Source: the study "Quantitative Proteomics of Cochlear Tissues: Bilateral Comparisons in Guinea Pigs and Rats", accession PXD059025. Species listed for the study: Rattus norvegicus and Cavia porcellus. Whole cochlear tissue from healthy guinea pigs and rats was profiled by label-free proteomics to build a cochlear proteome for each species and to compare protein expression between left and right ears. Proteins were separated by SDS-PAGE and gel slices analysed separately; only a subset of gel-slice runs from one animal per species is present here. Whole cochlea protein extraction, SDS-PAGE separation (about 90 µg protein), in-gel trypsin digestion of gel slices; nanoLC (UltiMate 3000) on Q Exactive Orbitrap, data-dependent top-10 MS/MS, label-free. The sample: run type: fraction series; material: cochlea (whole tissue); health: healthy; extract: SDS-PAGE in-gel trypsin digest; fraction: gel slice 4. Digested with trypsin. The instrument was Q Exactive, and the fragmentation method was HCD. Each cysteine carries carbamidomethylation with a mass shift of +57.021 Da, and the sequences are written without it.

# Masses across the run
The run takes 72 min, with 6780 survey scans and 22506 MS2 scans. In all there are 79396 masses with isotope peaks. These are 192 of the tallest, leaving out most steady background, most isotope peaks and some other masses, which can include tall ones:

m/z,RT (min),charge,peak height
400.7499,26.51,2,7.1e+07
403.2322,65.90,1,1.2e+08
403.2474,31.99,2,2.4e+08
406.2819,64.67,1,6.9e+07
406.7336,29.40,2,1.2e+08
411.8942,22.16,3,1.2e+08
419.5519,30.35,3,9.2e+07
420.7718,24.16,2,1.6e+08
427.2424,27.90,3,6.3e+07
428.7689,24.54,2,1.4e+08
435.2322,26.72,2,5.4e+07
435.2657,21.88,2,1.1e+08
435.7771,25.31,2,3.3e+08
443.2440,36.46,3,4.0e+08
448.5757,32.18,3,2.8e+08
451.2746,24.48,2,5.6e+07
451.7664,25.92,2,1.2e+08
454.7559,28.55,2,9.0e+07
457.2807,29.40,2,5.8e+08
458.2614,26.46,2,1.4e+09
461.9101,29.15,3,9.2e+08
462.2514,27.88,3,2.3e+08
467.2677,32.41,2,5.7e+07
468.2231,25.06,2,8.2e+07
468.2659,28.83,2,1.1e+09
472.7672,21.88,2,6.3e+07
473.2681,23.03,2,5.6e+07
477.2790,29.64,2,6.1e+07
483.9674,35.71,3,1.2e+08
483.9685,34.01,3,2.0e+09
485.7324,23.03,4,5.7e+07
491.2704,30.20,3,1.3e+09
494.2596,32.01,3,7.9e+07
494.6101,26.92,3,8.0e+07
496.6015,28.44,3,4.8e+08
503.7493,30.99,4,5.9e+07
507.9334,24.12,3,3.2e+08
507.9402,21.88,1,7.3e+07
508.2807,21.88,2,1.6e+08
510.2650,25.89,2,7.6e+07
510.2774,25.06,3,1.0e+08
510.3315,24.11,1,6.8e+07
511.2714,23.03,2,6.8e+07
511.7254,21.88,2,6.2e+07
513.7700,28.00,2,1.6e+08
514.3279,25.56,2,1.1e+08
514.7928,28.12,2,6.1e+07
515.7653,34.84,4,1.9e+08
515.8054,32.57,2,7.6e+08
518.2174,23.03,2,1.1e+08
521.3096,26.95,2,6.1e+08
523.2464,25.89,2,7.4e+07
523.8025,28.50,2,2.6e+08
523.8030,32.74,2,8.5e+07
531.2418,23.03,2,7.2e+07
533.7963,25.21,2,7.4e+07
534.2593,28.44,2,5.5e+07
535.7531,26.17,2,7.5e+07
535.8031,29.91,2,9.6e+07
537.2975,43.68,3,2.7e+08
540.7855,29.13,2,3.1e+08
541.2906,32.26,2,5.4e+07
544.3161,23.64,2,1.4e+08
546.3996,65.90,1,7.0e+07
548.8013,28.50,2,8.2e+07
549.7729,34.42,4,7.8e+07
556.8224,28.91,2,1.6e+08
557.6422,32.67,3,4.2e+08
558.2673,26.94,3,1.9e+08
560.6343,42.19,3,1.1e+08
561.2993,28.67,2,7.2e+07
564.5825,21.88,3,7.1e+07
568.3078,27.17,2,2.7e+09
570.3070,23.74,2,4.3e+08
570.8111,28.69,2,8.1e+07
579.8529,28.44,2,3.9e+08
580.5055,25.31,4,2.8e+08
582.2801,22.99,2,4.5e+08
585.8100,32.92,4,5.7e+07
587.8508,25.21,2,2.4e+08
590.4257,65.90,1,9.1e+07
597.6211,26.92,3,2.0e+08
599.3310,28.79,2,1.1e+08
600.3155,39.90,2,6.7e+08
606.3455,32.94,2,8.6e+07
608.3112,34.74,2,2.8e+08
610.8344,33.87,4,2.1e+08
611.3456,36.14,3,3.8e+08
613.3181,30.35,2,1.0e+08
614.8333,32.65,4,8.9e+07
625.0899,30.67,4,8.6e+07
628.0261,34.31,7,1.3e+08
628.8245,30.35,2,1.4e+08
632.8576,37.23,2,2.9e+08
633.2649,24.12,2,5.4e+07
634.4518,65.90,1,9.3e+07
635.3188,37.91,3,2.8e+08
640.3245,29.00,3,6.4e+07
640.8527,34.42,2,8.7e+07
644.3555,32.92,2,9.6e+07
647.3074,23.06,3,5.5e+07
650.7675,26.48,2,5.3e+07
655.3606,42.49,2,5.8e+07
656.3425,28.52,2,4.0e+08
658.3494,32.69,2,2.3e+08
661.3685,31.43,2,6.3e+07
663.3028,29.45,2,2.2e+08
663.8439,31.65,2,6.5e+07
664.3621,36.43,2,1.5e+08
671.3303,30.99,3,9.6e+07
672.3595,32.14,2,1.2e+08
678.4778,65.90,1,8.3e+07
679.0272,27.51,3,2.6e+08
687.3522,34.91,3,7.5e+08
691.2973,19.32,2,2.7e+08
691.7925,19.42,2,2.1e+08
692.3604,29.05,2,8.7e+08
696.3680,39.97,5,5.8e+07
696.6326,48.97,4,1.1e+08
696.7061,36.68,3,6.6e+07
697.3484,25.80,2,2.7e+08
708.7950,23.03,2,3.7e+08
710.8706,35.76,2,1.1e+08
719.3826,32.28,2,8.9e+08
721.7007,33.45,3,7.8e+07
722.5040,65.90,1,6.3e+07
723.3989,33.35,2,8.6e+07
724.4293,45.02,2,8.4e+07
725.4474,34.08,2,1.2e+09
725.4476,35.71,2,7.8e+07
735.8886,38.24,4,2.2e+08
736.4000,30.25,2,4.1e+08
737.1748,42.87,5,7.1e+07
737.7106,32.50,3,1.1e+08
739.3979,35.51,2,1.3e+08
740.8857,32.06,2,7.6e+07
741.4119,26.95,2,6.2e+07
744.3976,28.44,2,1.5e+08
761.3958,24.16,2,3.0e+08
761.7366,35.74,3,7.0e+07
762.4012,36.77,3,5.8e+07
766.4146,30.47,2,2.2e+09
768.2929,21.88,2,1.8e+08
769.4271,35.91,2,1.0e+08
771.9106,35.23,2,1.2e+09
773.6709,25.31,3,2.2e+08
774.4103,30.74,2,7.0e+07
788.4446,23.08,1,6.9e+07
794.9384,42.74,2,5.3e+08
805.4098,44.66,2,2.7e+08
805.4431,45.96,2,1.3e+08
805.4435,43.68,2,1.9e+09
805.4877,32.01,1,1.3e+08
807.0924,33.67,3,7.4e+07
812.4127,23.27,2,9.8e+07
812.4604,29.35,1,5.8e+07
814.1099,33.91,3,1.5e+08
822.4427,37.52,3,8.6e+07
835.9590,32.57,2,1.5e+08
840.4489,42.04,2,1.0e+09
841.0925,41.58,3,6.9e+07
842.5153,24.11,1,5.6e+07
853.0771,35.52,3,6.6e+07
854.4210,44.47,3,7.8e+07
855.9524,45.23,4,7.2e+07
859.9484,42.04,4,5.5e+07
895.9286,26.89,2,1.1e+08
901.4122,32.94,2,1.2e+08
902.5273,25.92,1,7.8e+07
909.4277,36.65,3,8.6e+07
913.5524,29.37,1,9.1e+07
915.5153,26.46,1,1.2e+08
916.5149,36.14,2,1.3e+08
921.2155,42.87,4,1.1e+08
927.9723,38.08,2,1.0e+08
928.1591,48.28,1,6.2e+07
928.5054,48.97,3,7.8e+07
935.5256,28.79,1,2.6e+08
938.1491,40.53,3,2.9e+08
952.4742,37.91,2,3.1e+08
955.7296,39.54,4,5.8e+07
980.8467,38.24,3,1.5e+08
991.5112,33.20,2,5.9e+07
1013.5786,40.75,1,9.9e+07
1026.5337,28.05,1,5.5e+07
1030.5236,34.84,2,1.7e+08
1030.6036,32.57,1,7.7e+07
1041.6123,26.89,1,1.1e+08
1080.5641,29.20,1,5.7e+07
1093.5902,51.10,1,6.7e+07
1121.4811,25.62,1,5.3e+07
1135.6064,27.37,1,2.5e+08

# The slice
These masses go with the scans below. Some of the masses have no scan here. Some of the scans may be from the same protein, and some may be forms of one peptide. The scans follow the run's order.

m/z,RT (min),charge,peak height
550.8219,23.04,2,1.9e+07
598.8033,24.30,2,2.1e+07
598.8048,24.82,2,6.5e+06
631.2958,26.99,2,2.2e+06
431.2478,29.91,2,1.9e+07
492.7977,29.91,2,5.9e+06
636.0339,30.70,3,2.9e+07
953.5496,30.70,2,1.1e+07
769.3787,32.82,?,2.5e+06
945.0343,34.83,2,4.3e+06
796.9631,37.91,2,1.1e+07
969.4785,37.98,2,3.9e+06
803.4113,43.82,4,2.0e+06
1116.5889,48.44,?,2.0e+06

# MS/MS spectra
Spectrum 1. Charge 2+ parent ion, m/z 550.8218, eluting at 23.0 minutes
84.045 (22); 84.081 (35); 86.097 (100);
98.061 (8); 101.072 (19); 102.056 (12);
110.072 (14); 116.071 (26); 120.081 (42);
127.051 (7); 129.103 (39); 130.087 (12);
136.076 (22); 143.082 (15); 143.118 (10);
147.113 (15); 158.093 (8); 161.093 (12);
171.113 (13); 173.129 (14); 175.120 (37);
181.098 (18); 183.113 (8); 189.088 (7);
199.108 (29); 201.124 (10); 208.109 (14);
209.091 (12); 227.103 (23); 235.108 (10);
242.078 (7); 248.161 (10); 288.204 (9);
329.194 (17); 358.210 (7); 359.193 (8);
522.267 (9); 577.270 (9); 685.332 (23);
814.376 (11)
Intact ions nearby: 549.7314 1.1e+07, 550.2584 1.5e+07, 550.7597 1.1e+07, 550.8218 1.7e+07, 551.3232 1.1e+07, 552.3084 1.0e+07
Matches: {"QPLSVTVQTK": "60%", "another sequence or form": "40%"}
Identified fragments:
84.045 Q-NH3 immonium
84.081 K-NH3 immonium
86.097 L/I immonium
101.072 a1
129.103 y1-H2O
130.087 y1-NH3
147.113 y1
208.109 b2-H2O
209.091 b2-NH3
248.161 y2
329.194 y6-H2O 2+
358.210 y3-H2O
359.193 y3-NH3

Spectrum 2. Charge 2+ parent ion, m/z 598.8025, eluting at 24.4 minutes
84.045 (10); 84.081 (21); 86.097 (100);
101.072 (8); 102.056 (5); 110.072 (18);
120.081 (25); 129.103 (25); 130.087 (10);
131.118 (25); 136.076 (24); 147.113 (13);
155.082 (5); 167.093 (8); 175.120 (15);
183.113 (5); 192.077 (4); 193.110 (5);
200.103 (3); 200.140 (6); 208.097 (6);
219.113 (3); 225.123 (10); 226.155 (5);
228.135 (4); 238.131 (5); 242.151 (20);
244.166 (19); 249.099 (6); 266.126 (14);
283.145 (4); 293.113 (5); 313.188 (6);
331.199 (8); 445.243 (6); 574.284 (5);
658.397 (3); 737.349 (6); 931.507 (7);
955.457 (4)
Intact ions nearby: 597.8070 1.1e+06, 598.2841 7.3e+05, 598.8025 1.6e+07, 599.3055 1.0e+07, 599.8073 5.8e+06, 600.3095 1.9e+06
Matches: {"IQAFYENSPK": "99%"}
Identified fragments:
84.045 E-H2O immonium
84.081 K-NH3 immonium
86.097 L/I immonium
101.072 Q immonium
102.056 E immonium
120.081 F immonium
129.103 y1-H2O
130.087 y1-NH3
136.076 Y immonium
147.113 y1
200.103 QA internal
219.113 AF internal
225.123 b2-NH3
226.155 y2-H2O
242.151 b2
244.166 y2
293.113 YE internal
313.188 b3
331.199 y3
445.243 y4
574.284 y5
737.349 y6
955.457 y8

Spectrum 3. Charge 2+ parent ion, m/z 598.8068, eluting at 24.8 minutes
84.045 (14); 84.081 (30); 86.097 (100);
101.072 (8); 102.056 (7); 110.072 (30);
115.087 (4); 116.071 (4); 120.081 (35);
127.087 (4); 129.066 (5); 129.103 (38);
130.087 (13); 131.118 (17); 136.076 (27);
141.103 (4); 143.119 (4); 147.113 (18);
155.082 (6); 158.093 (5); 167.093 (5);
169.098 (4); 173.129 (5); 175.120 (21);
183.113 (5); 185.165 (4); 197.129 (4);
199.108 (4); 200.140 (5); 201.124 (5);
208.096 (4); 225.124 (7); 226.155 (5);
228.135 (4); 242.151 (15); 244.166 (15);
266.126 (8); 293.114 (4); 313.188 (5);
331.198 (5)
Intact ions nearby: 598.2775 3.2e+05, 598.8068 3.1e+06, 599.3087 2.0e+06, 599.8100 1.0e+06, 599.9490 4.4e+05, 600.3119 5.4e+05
Same precursor as scan 2 and at about the same time. The peaks in common include that scan's b2, b3, y1, y2 and y3.
Matches: {"IQAFYENSPK": "99%"}
Identified fragments:
84.045 E-H2O immonium
84.081 K-NH3 immonium
86.097 L/I immonium
101.072 Q immonium
102.056 E immonium
120.081 F immonium
129.103 y1-H2O
130.087 y1-NH3
136.076 Y immonium
147.113 y1
225.124 b2-NH3
226.155 y2-H2O
242.151 b2
244.166 y2
293.114 YE internal
313.188 b3
331.198 y3

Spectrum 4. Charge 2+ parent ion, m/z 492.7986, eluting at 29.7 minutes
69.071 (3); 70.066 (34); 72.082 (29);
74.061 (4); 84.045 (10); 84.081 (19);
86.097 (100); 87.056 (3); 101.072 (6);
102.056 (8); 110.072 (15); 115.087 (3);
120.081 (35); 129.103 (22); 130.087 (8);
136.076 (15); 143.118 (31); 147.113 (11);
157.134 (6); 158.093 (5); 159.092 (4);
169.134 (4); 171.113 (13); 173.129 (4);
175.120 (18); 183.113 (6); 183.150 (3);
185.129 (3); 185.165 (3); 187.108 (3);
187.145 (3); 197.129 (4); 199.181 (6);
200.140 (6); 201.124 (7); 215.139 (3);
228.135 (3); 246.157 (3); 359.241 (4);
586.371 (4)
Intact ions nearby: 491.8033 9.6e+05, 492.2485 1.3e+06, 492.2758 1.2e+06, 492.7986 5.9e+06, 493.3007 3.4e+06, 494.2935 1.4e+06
Matches: {"GLEVNIIAR": "99%"}
Identified fragments:
72.082 V immonium
84.045 E-H2O immonium
86.097 L/I immonium
87.056 N immonium
102.056 E immonium
143.118 a2
157.134 IA-CO internal
158.093 y1-NH3
171.113 b2
175.120 y1
185.129 IA internal
200.140 NI-CO internal
228.135 NI internal
246.157 y2
359.241 y3
586.371 y5

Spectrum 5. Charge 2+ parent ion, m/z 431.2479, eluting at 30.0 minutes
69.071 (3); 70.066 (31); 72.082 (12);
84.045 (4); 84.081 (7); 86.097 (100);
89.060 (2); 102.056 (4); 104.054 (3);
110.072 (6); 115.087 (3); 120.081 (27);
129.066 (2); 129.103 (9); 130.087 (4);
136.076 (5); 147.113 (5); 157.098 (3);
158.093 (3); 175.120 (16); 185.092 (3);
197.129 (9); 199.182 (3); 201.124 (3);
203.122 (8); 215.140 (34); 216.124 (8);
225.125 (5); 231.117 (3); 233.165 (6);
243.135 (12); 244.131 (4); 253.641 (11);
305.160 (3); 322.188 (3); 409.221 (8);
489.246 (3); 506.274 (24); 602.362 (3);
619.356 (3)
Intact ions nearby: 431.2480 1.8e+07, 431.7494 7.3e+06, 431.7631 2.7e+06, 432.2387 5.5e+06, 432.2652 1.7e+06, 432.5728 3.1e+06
Matches: {"ELIPSFR": "99%"}
Identified fragments:
70.066 P immonium
84.045 E-H2O immonium
86.097 L/I immonium
102.056 a1
120.081 F immonium
157.098 PS-CO internal
158.093 y1-NH3
175.120 y1
185.092 PS internal
215.140 a2
225.125 b2-H2O
243.135 b2
253.641 y4 2+
305.160 y2-NH3
322.188 y2
409.221 y3
489.246 y4-NH3
506.274 y4
619.356 y5

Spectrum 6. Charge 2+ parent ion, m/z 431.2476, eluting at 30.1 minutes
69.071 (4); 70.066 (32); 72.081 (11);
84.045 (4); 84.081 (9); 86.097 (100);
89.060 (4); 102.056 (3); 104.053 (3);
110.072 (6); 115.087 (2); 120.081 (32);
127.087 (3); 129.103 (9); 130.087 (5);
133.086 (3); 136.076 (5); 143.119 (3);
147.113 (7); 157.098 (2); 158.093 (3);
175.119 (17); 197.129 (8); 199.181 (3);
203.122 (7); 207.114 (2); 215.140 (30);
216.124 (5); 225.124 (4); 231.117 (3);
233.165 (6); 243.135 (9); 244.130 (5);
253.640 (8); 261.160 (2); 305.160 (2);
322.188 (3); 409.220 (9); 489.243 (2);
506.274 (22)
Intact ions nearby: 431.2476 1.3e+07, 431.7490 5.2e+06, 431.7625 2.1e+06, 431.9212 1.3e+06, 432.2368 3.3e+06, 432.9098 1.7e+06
The same precursor as scan 5 and at about the same time. Shared peaks include scan 5's b2, y1, y2, y3, y4 and y4 2+.
Matches: {"ELIPSFR": "98%"}
Identified fragments:
70.066 P immonium
84.045 E-H2O immonium
86.097 L/I immonium
102.056 a1
120.081 F immonium
158.093 y1-NH3
175.119 y1
215.140 a2
225.124 b2-H2O
243.135 b2
253.640 y4 2+
305.160 y2-NH3
322.188 y2
409.220 y3
489.243 y4-NH3
506.274 y4

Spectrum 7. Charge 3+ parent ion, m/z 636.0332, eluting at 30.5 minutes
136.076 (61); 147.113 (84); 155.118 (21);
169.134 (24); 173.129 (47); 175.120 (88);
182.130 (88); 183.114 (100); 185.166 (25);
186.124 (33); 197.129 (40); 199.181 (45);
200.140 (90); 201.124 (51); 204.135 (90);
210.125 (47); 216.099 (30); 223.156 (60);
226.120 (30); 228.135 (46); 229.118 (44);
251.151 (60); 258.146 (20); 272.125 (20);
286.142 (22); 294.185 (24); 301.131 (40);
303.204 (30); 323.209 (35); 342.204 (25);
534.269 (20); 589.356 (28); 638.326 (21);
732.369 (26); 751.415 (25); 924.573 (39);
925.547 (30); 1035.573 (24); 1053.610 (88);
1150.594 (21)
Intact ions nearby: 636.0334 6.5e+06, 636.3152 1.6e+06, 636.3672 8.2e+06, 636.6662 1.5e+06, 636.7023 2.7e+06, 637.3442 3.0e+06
Matches: {"QVLLDGVQPSRPEALVGK": "90%"}
Identified fragments:
147.113 y1
186.124 y2-H2O
200.140 a2
204.135 y2
210.125 b2-H2O
228.135 b2
272.125 DGV internal
286.142 LDG internal
303.204 y3
323.209 b3-H2O
342.204 LLD internal
638.326 PSRPEA internal
1053.610 y10

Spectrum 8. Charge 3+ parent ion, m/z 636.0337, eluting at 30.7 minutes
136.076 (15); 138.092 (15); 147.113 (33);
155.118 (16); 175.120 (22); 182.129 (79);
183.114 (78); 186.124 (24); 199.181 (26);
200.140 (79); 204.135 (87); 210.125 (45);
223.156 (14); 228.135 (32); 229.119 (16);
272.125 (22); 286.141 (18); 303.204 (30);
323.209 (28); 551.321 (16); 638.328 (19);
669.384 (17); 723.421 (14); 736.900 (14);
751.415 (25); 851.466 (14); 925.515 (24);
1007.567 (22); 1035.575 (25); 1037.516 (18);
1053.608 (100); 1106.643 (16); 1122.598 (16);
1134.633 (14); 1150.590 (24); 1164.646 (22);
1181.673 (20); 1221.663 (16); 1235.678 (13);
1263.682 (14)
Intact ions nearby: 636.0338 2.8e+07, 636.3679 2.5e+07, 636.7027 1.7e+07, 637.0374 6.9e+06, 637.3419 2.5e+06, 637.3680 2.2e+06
Same precursor as scan 7 and at about the same time. Shared peaks include that scan's b2, y1, y2, y3 and y10.
Matches: {"QVLLDGVQPSRPEALVGK": "90%"}
Identified fragments:
147.113 y1
186.124 y2-H2O
200.140 a2
204.135 y2
210.125 b2-H2O
228.135 b2
229.119 LD internal
272.125 DGV internal
286.141 LDG internal
303.204 y3
323.209 b3-H2O
551.321 b5-H2O
638.328 PSRPEA internal
669.384 y13 2+
736.900 b14-H2O 2+
1053.608 y10
1164.646 y11-NH3
1181.673 y11

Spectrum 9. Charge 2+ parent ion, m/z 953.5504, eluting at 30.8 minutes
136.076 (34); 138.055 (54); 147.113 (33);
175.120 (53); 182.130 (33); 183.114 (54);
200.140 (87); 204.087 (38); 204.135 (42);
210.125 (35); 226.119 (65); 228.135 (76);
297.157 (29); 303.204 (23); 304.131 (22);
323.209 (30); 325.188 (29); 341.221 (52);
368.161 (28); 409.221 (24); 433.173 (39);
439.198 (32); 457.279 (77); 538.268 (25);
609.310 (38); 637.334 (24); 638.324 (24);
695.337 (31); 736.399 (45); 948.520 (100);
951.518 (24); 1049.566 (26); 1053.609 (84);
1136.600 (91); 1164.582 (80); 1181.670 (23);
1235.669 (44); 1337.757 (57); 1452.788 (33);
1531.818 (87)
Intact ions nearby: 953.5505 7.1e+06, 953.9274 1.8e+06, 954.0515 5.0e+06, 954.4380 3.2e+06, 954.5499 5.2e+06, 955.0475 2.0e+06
Same neutral mass as scan 8, in a different charge state and at about the same time. Shared peaks include scan 8's b2, y1, y2, y3, y10 and y11.
Matches: {"QVLLDGVQPSRPEALVGK": "99%"}
Identified fragments:
147.113 y1
200.140 a2
204.135 y2
210.125 b2-H2O
228.135 b2
303.204 y3
323.209 b3-H2O
325.188 VQP internal
341.221 b3
638.324 PSRPEA internal
1053.609 y10
1181.670 y11
1337.757 y13
1452.788 y14

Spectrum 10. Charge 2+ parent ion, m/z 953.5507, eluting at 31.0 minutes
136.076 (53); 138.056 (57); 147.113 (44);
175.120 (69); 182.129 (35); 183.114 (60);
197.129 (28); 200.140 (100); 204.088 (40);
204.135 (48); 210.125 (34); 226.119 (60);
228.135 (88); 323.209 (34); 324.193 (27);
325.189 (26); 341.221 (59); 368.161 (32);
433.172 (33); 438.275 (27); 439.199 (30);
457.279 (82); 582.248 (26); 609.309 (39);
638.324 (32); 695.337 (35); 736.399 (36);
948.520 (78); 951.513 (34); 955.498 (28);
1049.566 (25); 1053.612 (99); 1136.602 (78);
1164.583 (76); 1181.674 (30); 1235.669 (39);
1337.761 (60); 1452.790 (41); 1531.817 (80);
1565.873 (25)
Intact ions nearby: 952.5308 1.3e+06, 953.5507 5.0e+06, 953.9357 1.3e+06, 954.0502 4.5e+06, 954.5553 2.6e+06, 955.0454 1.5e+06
Same precursor as scan 9 and at about the same time. Recurring here: that scan's b2, b3, y1, y2, y10, y11, y13 and y14.
Matches: {"QVLLDGVQPSRPEALVGK": "90%"}
Identified fragments:
147.113 y1
200.140 a2
204.135 y2
210.125 b2-H2O
228.135 b2
323.209 b3-H2O
324.193 b3-NH3
325.189 VQP internal
341.221 b3
1053.612 y10
1181.674 y11
1337.761 y13
1452.790 y14
1565.873 y15

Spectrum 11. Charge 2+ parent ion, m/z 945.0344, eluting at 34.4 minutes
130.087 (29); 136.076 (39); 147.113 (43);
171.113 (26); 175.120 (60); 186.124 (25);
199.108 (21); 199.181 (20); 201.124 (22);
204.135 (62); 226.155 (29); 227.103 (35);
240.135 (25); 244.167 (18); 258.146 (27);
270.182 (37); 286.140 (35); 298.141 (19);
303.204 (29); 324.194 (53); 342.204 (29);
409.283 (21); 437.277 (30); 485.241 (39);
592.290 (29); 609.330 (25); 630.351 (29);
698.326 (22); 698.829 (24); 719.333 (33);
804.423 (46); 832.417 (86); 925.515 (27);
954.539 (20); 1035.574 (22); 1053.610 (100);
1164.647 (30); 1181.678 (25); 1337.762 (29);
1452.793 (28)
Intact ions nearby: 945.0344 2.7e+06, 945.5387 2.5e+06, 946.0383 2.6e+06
Relative to scan 7, this peptide measures about 17.02 Da lighter. Recurring here: that scan's y1, y2, y3 and y10.
Matches: {"(pyro)-QVLLDGVQPSRPEALVGK": "99%"}
Identified fragments:
130.087 y1-NH3
147.113 y1
186.124 y2-H2O
204.135 y2
270.182 LVG internal
286.140 LDG internal
298.141 PEA internal
303.204 y3
324.194 b3
342.204 LLD internal
409.283 a4
437.277 b4
609.330 b6
1053.610 y10
1164.647 y11-NH3
1181.678 y11
1337.762 y13
1452.793 y14

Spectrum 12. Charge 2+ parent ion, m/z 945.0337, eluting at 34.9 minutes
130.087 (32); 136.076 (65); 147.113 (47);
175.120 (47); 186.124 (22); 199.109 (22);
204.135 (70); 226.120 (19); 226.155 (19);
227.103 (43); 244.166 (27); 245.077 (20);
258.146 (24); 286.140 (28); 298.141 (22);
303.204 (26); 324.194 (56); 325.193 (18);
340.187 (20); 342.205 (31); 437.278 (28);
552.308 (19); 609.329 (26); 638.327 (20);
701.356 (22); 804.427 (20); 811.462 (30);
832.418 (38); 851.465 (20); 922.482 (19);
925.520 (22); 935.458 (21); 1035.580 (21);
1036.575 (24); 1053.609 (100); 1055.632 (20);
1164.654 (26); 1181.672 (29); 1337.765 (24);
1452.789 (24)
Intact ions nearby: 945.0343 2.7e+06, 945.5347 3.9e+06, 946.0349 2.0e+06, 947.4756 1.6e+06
The same precursor as scan 11 and at about the same time. The peaks in common include that scan's b6, y1, y2, y3, y10, y11, y13 and y14.
Matches: {"(pyro)-QVLLDGVQPSRPEALVGK": "99%"}
Identified fragments:
130.087 y1-NH3
147.113 y1
186.124 y2-H2O
199.109 PE-CO internal
204.135 y2
226.120 QP internal
227.103 PE internal
286.140 LDG internal
298.141 PEA internal
303.204 y3
324.194 b3
342.205 LLD internal
437.278 b4
552.308 b5
609.329 b6
638.327 PSRPEA internal
1036.575 y10-NH3
1053.609 y10
1164.654 y11-NH3
1181.672 y11
1337.765 y13
1452.789 y14

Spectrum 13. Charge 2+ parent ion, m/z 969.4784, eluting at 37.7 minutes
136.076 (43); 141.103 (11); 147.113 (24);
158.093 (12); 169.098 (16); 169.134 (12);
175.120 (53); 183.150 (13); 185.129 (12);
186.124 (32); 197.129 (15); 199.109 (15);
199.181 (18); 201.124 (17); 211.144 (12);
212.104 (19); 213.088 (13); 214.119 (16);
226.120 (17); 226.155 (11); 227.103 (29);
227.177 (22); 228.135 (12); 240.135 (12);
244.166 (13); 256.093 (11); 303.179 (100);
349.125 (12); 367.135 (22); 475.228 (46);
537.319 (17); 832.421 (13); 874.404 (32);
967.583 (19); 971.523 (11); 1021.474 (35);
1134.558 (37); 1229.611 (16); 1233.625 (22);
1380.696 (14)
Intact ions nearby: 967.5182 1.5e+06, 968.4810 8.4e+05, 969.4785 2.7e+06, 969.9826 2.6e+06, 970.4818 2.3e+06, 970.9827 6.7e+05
Matches: {"NVDGTAFVIFGVQDGDQR": "99%"}
Identified fragments:
158.093 y1-NH3
175.120 y1
186.124 a2
214.119 b2
228.135 VQ internal
303.179 y2
475.228 y4
874.404 y8
1021.474 y9
1134.558 y10
1233.625 y11
1380.696 y12

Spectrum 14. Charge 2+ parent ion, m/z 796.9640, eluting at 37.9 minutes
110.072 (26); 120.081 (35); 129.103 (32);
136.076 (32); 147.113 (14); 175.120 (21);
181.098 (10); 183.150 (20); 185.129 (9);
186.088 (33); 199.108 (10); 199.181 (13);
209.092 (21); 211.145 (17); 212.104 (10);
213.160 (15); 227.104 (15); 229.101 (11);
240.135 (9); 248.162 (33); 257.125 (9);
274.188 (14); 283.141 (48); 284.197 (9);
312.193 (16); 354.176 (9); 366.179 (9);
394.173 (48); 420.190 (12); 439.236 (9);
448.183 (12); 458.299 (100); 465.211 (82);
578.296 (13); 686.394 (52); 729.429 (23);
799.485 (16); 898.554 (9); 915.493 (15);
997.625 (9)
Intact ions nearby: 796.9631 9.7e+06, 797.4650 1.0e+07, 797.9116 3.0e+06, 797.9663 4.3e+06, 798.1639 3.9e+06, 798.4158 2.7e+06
Matches: {"EPGQALVVLPMPITK": "99%"}
Identified fragments:
129.103 y1-H2O
147.113 y1
183.150 LP-CO internal
185.129 AL internal
186.088 GQ internal
199.108 a2
209.092 b2-H2O
211.145 LP internal
213.160 LV internal
227.104 b2
229.101 PM internal
248.162 y2
257.125 GQA internal
283.141 PGQ internal
284.197 ALV internal
312.193 PIT internal
354.176 PGQA internal
394.173 b4-H2O
458.299 y4
465.211 b5-H2O
578.296 b6-H2O
686.394 y6
799.485 y7
898.554 y8
997.625 y9

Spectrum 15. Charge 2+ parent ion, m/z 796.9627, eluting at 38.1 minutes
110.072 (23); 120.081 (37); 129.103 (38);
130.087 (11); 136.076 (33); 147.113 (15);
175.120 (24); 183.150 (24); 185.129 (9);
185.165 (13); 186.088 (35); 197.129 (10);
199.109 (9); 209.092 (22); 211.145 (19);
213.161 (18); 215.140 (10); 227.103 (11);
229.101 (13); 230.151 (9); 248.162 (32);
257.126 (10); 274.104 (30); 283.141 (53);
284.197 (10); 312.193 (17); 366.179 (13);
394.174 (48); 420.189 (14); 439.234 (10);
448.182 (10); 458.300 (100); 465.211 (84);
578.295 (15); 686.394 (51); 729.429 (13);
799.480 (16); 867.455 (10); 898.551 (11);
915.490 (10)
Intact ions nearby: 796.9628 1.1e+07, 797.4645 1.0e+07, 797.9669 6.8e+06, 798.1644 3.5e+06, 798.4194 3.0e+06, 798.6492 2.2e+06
The same precursor as scan 14 and at about the same time. The peaks in common include that scan's b2, y1, y2, y4, y6, y7 and y8.
Matches: {"EPGQALVVLPMPITK": "99%"}
Identified fragments:
129.103 y1-H2O
130.087 y1-NH3
147.113 y1
183.150 LP-CO internal
185.129 AL internal
185.165 LV-CO internal
186.088 GQ internal
197.129 IT-H2O internal
199.109 a2
209.092 b2-H2O
211.145 LP internal
213.161 LV internal
215.140 IT internal
227.103 b2
229.101 PM internal
230.151 y2-H2O
248.162 y2
257.126 GQA internal
283.141 PGQ internal
284.197 ALV internal
312.193 PIT internal
394.174 b4-H2O
458.300 y4
465.211 b5-H2O
578.295 b6-H2O
686.394 y6
799.480 y7
898.551 y8

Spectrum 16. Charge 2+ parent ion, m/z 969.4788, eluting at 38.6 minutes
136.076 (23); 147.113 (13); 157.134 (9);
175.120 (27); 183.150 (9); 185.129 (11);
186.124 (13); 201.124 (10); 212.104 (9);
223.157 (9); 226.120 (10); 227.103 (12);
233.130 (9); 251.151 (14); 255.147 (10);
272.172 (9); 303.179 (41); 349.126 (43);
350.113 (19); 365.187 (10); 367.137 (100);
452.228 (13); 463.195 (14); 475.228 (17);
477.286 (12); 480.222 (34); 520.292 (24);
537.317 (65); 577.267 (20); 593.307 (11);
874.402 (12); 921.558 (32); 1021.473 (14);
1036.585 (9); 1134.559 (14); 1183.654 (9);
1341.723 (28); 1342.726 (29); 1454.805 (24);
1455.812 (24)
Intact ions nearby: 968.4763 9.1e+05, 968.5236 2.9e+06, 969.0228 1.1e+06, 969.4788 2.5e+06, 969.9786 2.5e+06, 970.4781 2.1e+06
The same precursor as scan 13. Recurring here: that scan's y1, y2, y4, y8, y9 and y10.
Matches: {"NVDGTAFVIFGVQDGDQR": "90%"}
Identified fragments:
175.120 y1
186.124 a2
303.179 y2
475.228 y4
874.402 y8
1021.473 y9
1134.559 y10

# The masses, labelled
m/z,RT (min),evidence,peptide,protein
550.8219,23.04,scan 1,QPLSVTVQTK (uncertain),"C3, if the peptide is right"
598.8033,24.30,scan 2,IQAFYENSPK,C3
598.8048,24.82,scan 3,IQAFYENSPK,C3
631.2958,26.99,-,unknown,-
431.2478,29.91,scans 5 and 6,ELIPSFR,C3
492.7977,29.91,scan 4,GLEVNIIAR,C3
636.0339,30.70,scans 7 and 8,QVLLDGVQPSRPEALVGK,C3
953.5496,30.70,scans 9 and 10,QVLLDGVQPSRPEALVGK,C3
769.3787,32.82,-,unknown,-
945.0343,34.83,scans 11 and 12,(pyro)-QVLLDGVQPSRPEALVGK,C3
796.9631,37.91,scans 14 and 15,EPGQALVVLPMPITK,C3
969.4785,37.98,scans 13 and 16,NVDGTAFVIFGVQDGDQR,C3
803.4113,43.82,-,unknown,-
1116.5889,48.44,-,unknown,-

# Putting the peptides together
- Scans 2, 3, 4, 5, 6, 7, 8, 9, 10, 11, 12, 13, 14, 15 and 16: 6 peptides of Complement C3 (C3, P12387). These scans cover residues 205-214, 249-257, 263-280, 304-321 and 507-528 of its 1666 residues. Scan 1 may belong here too.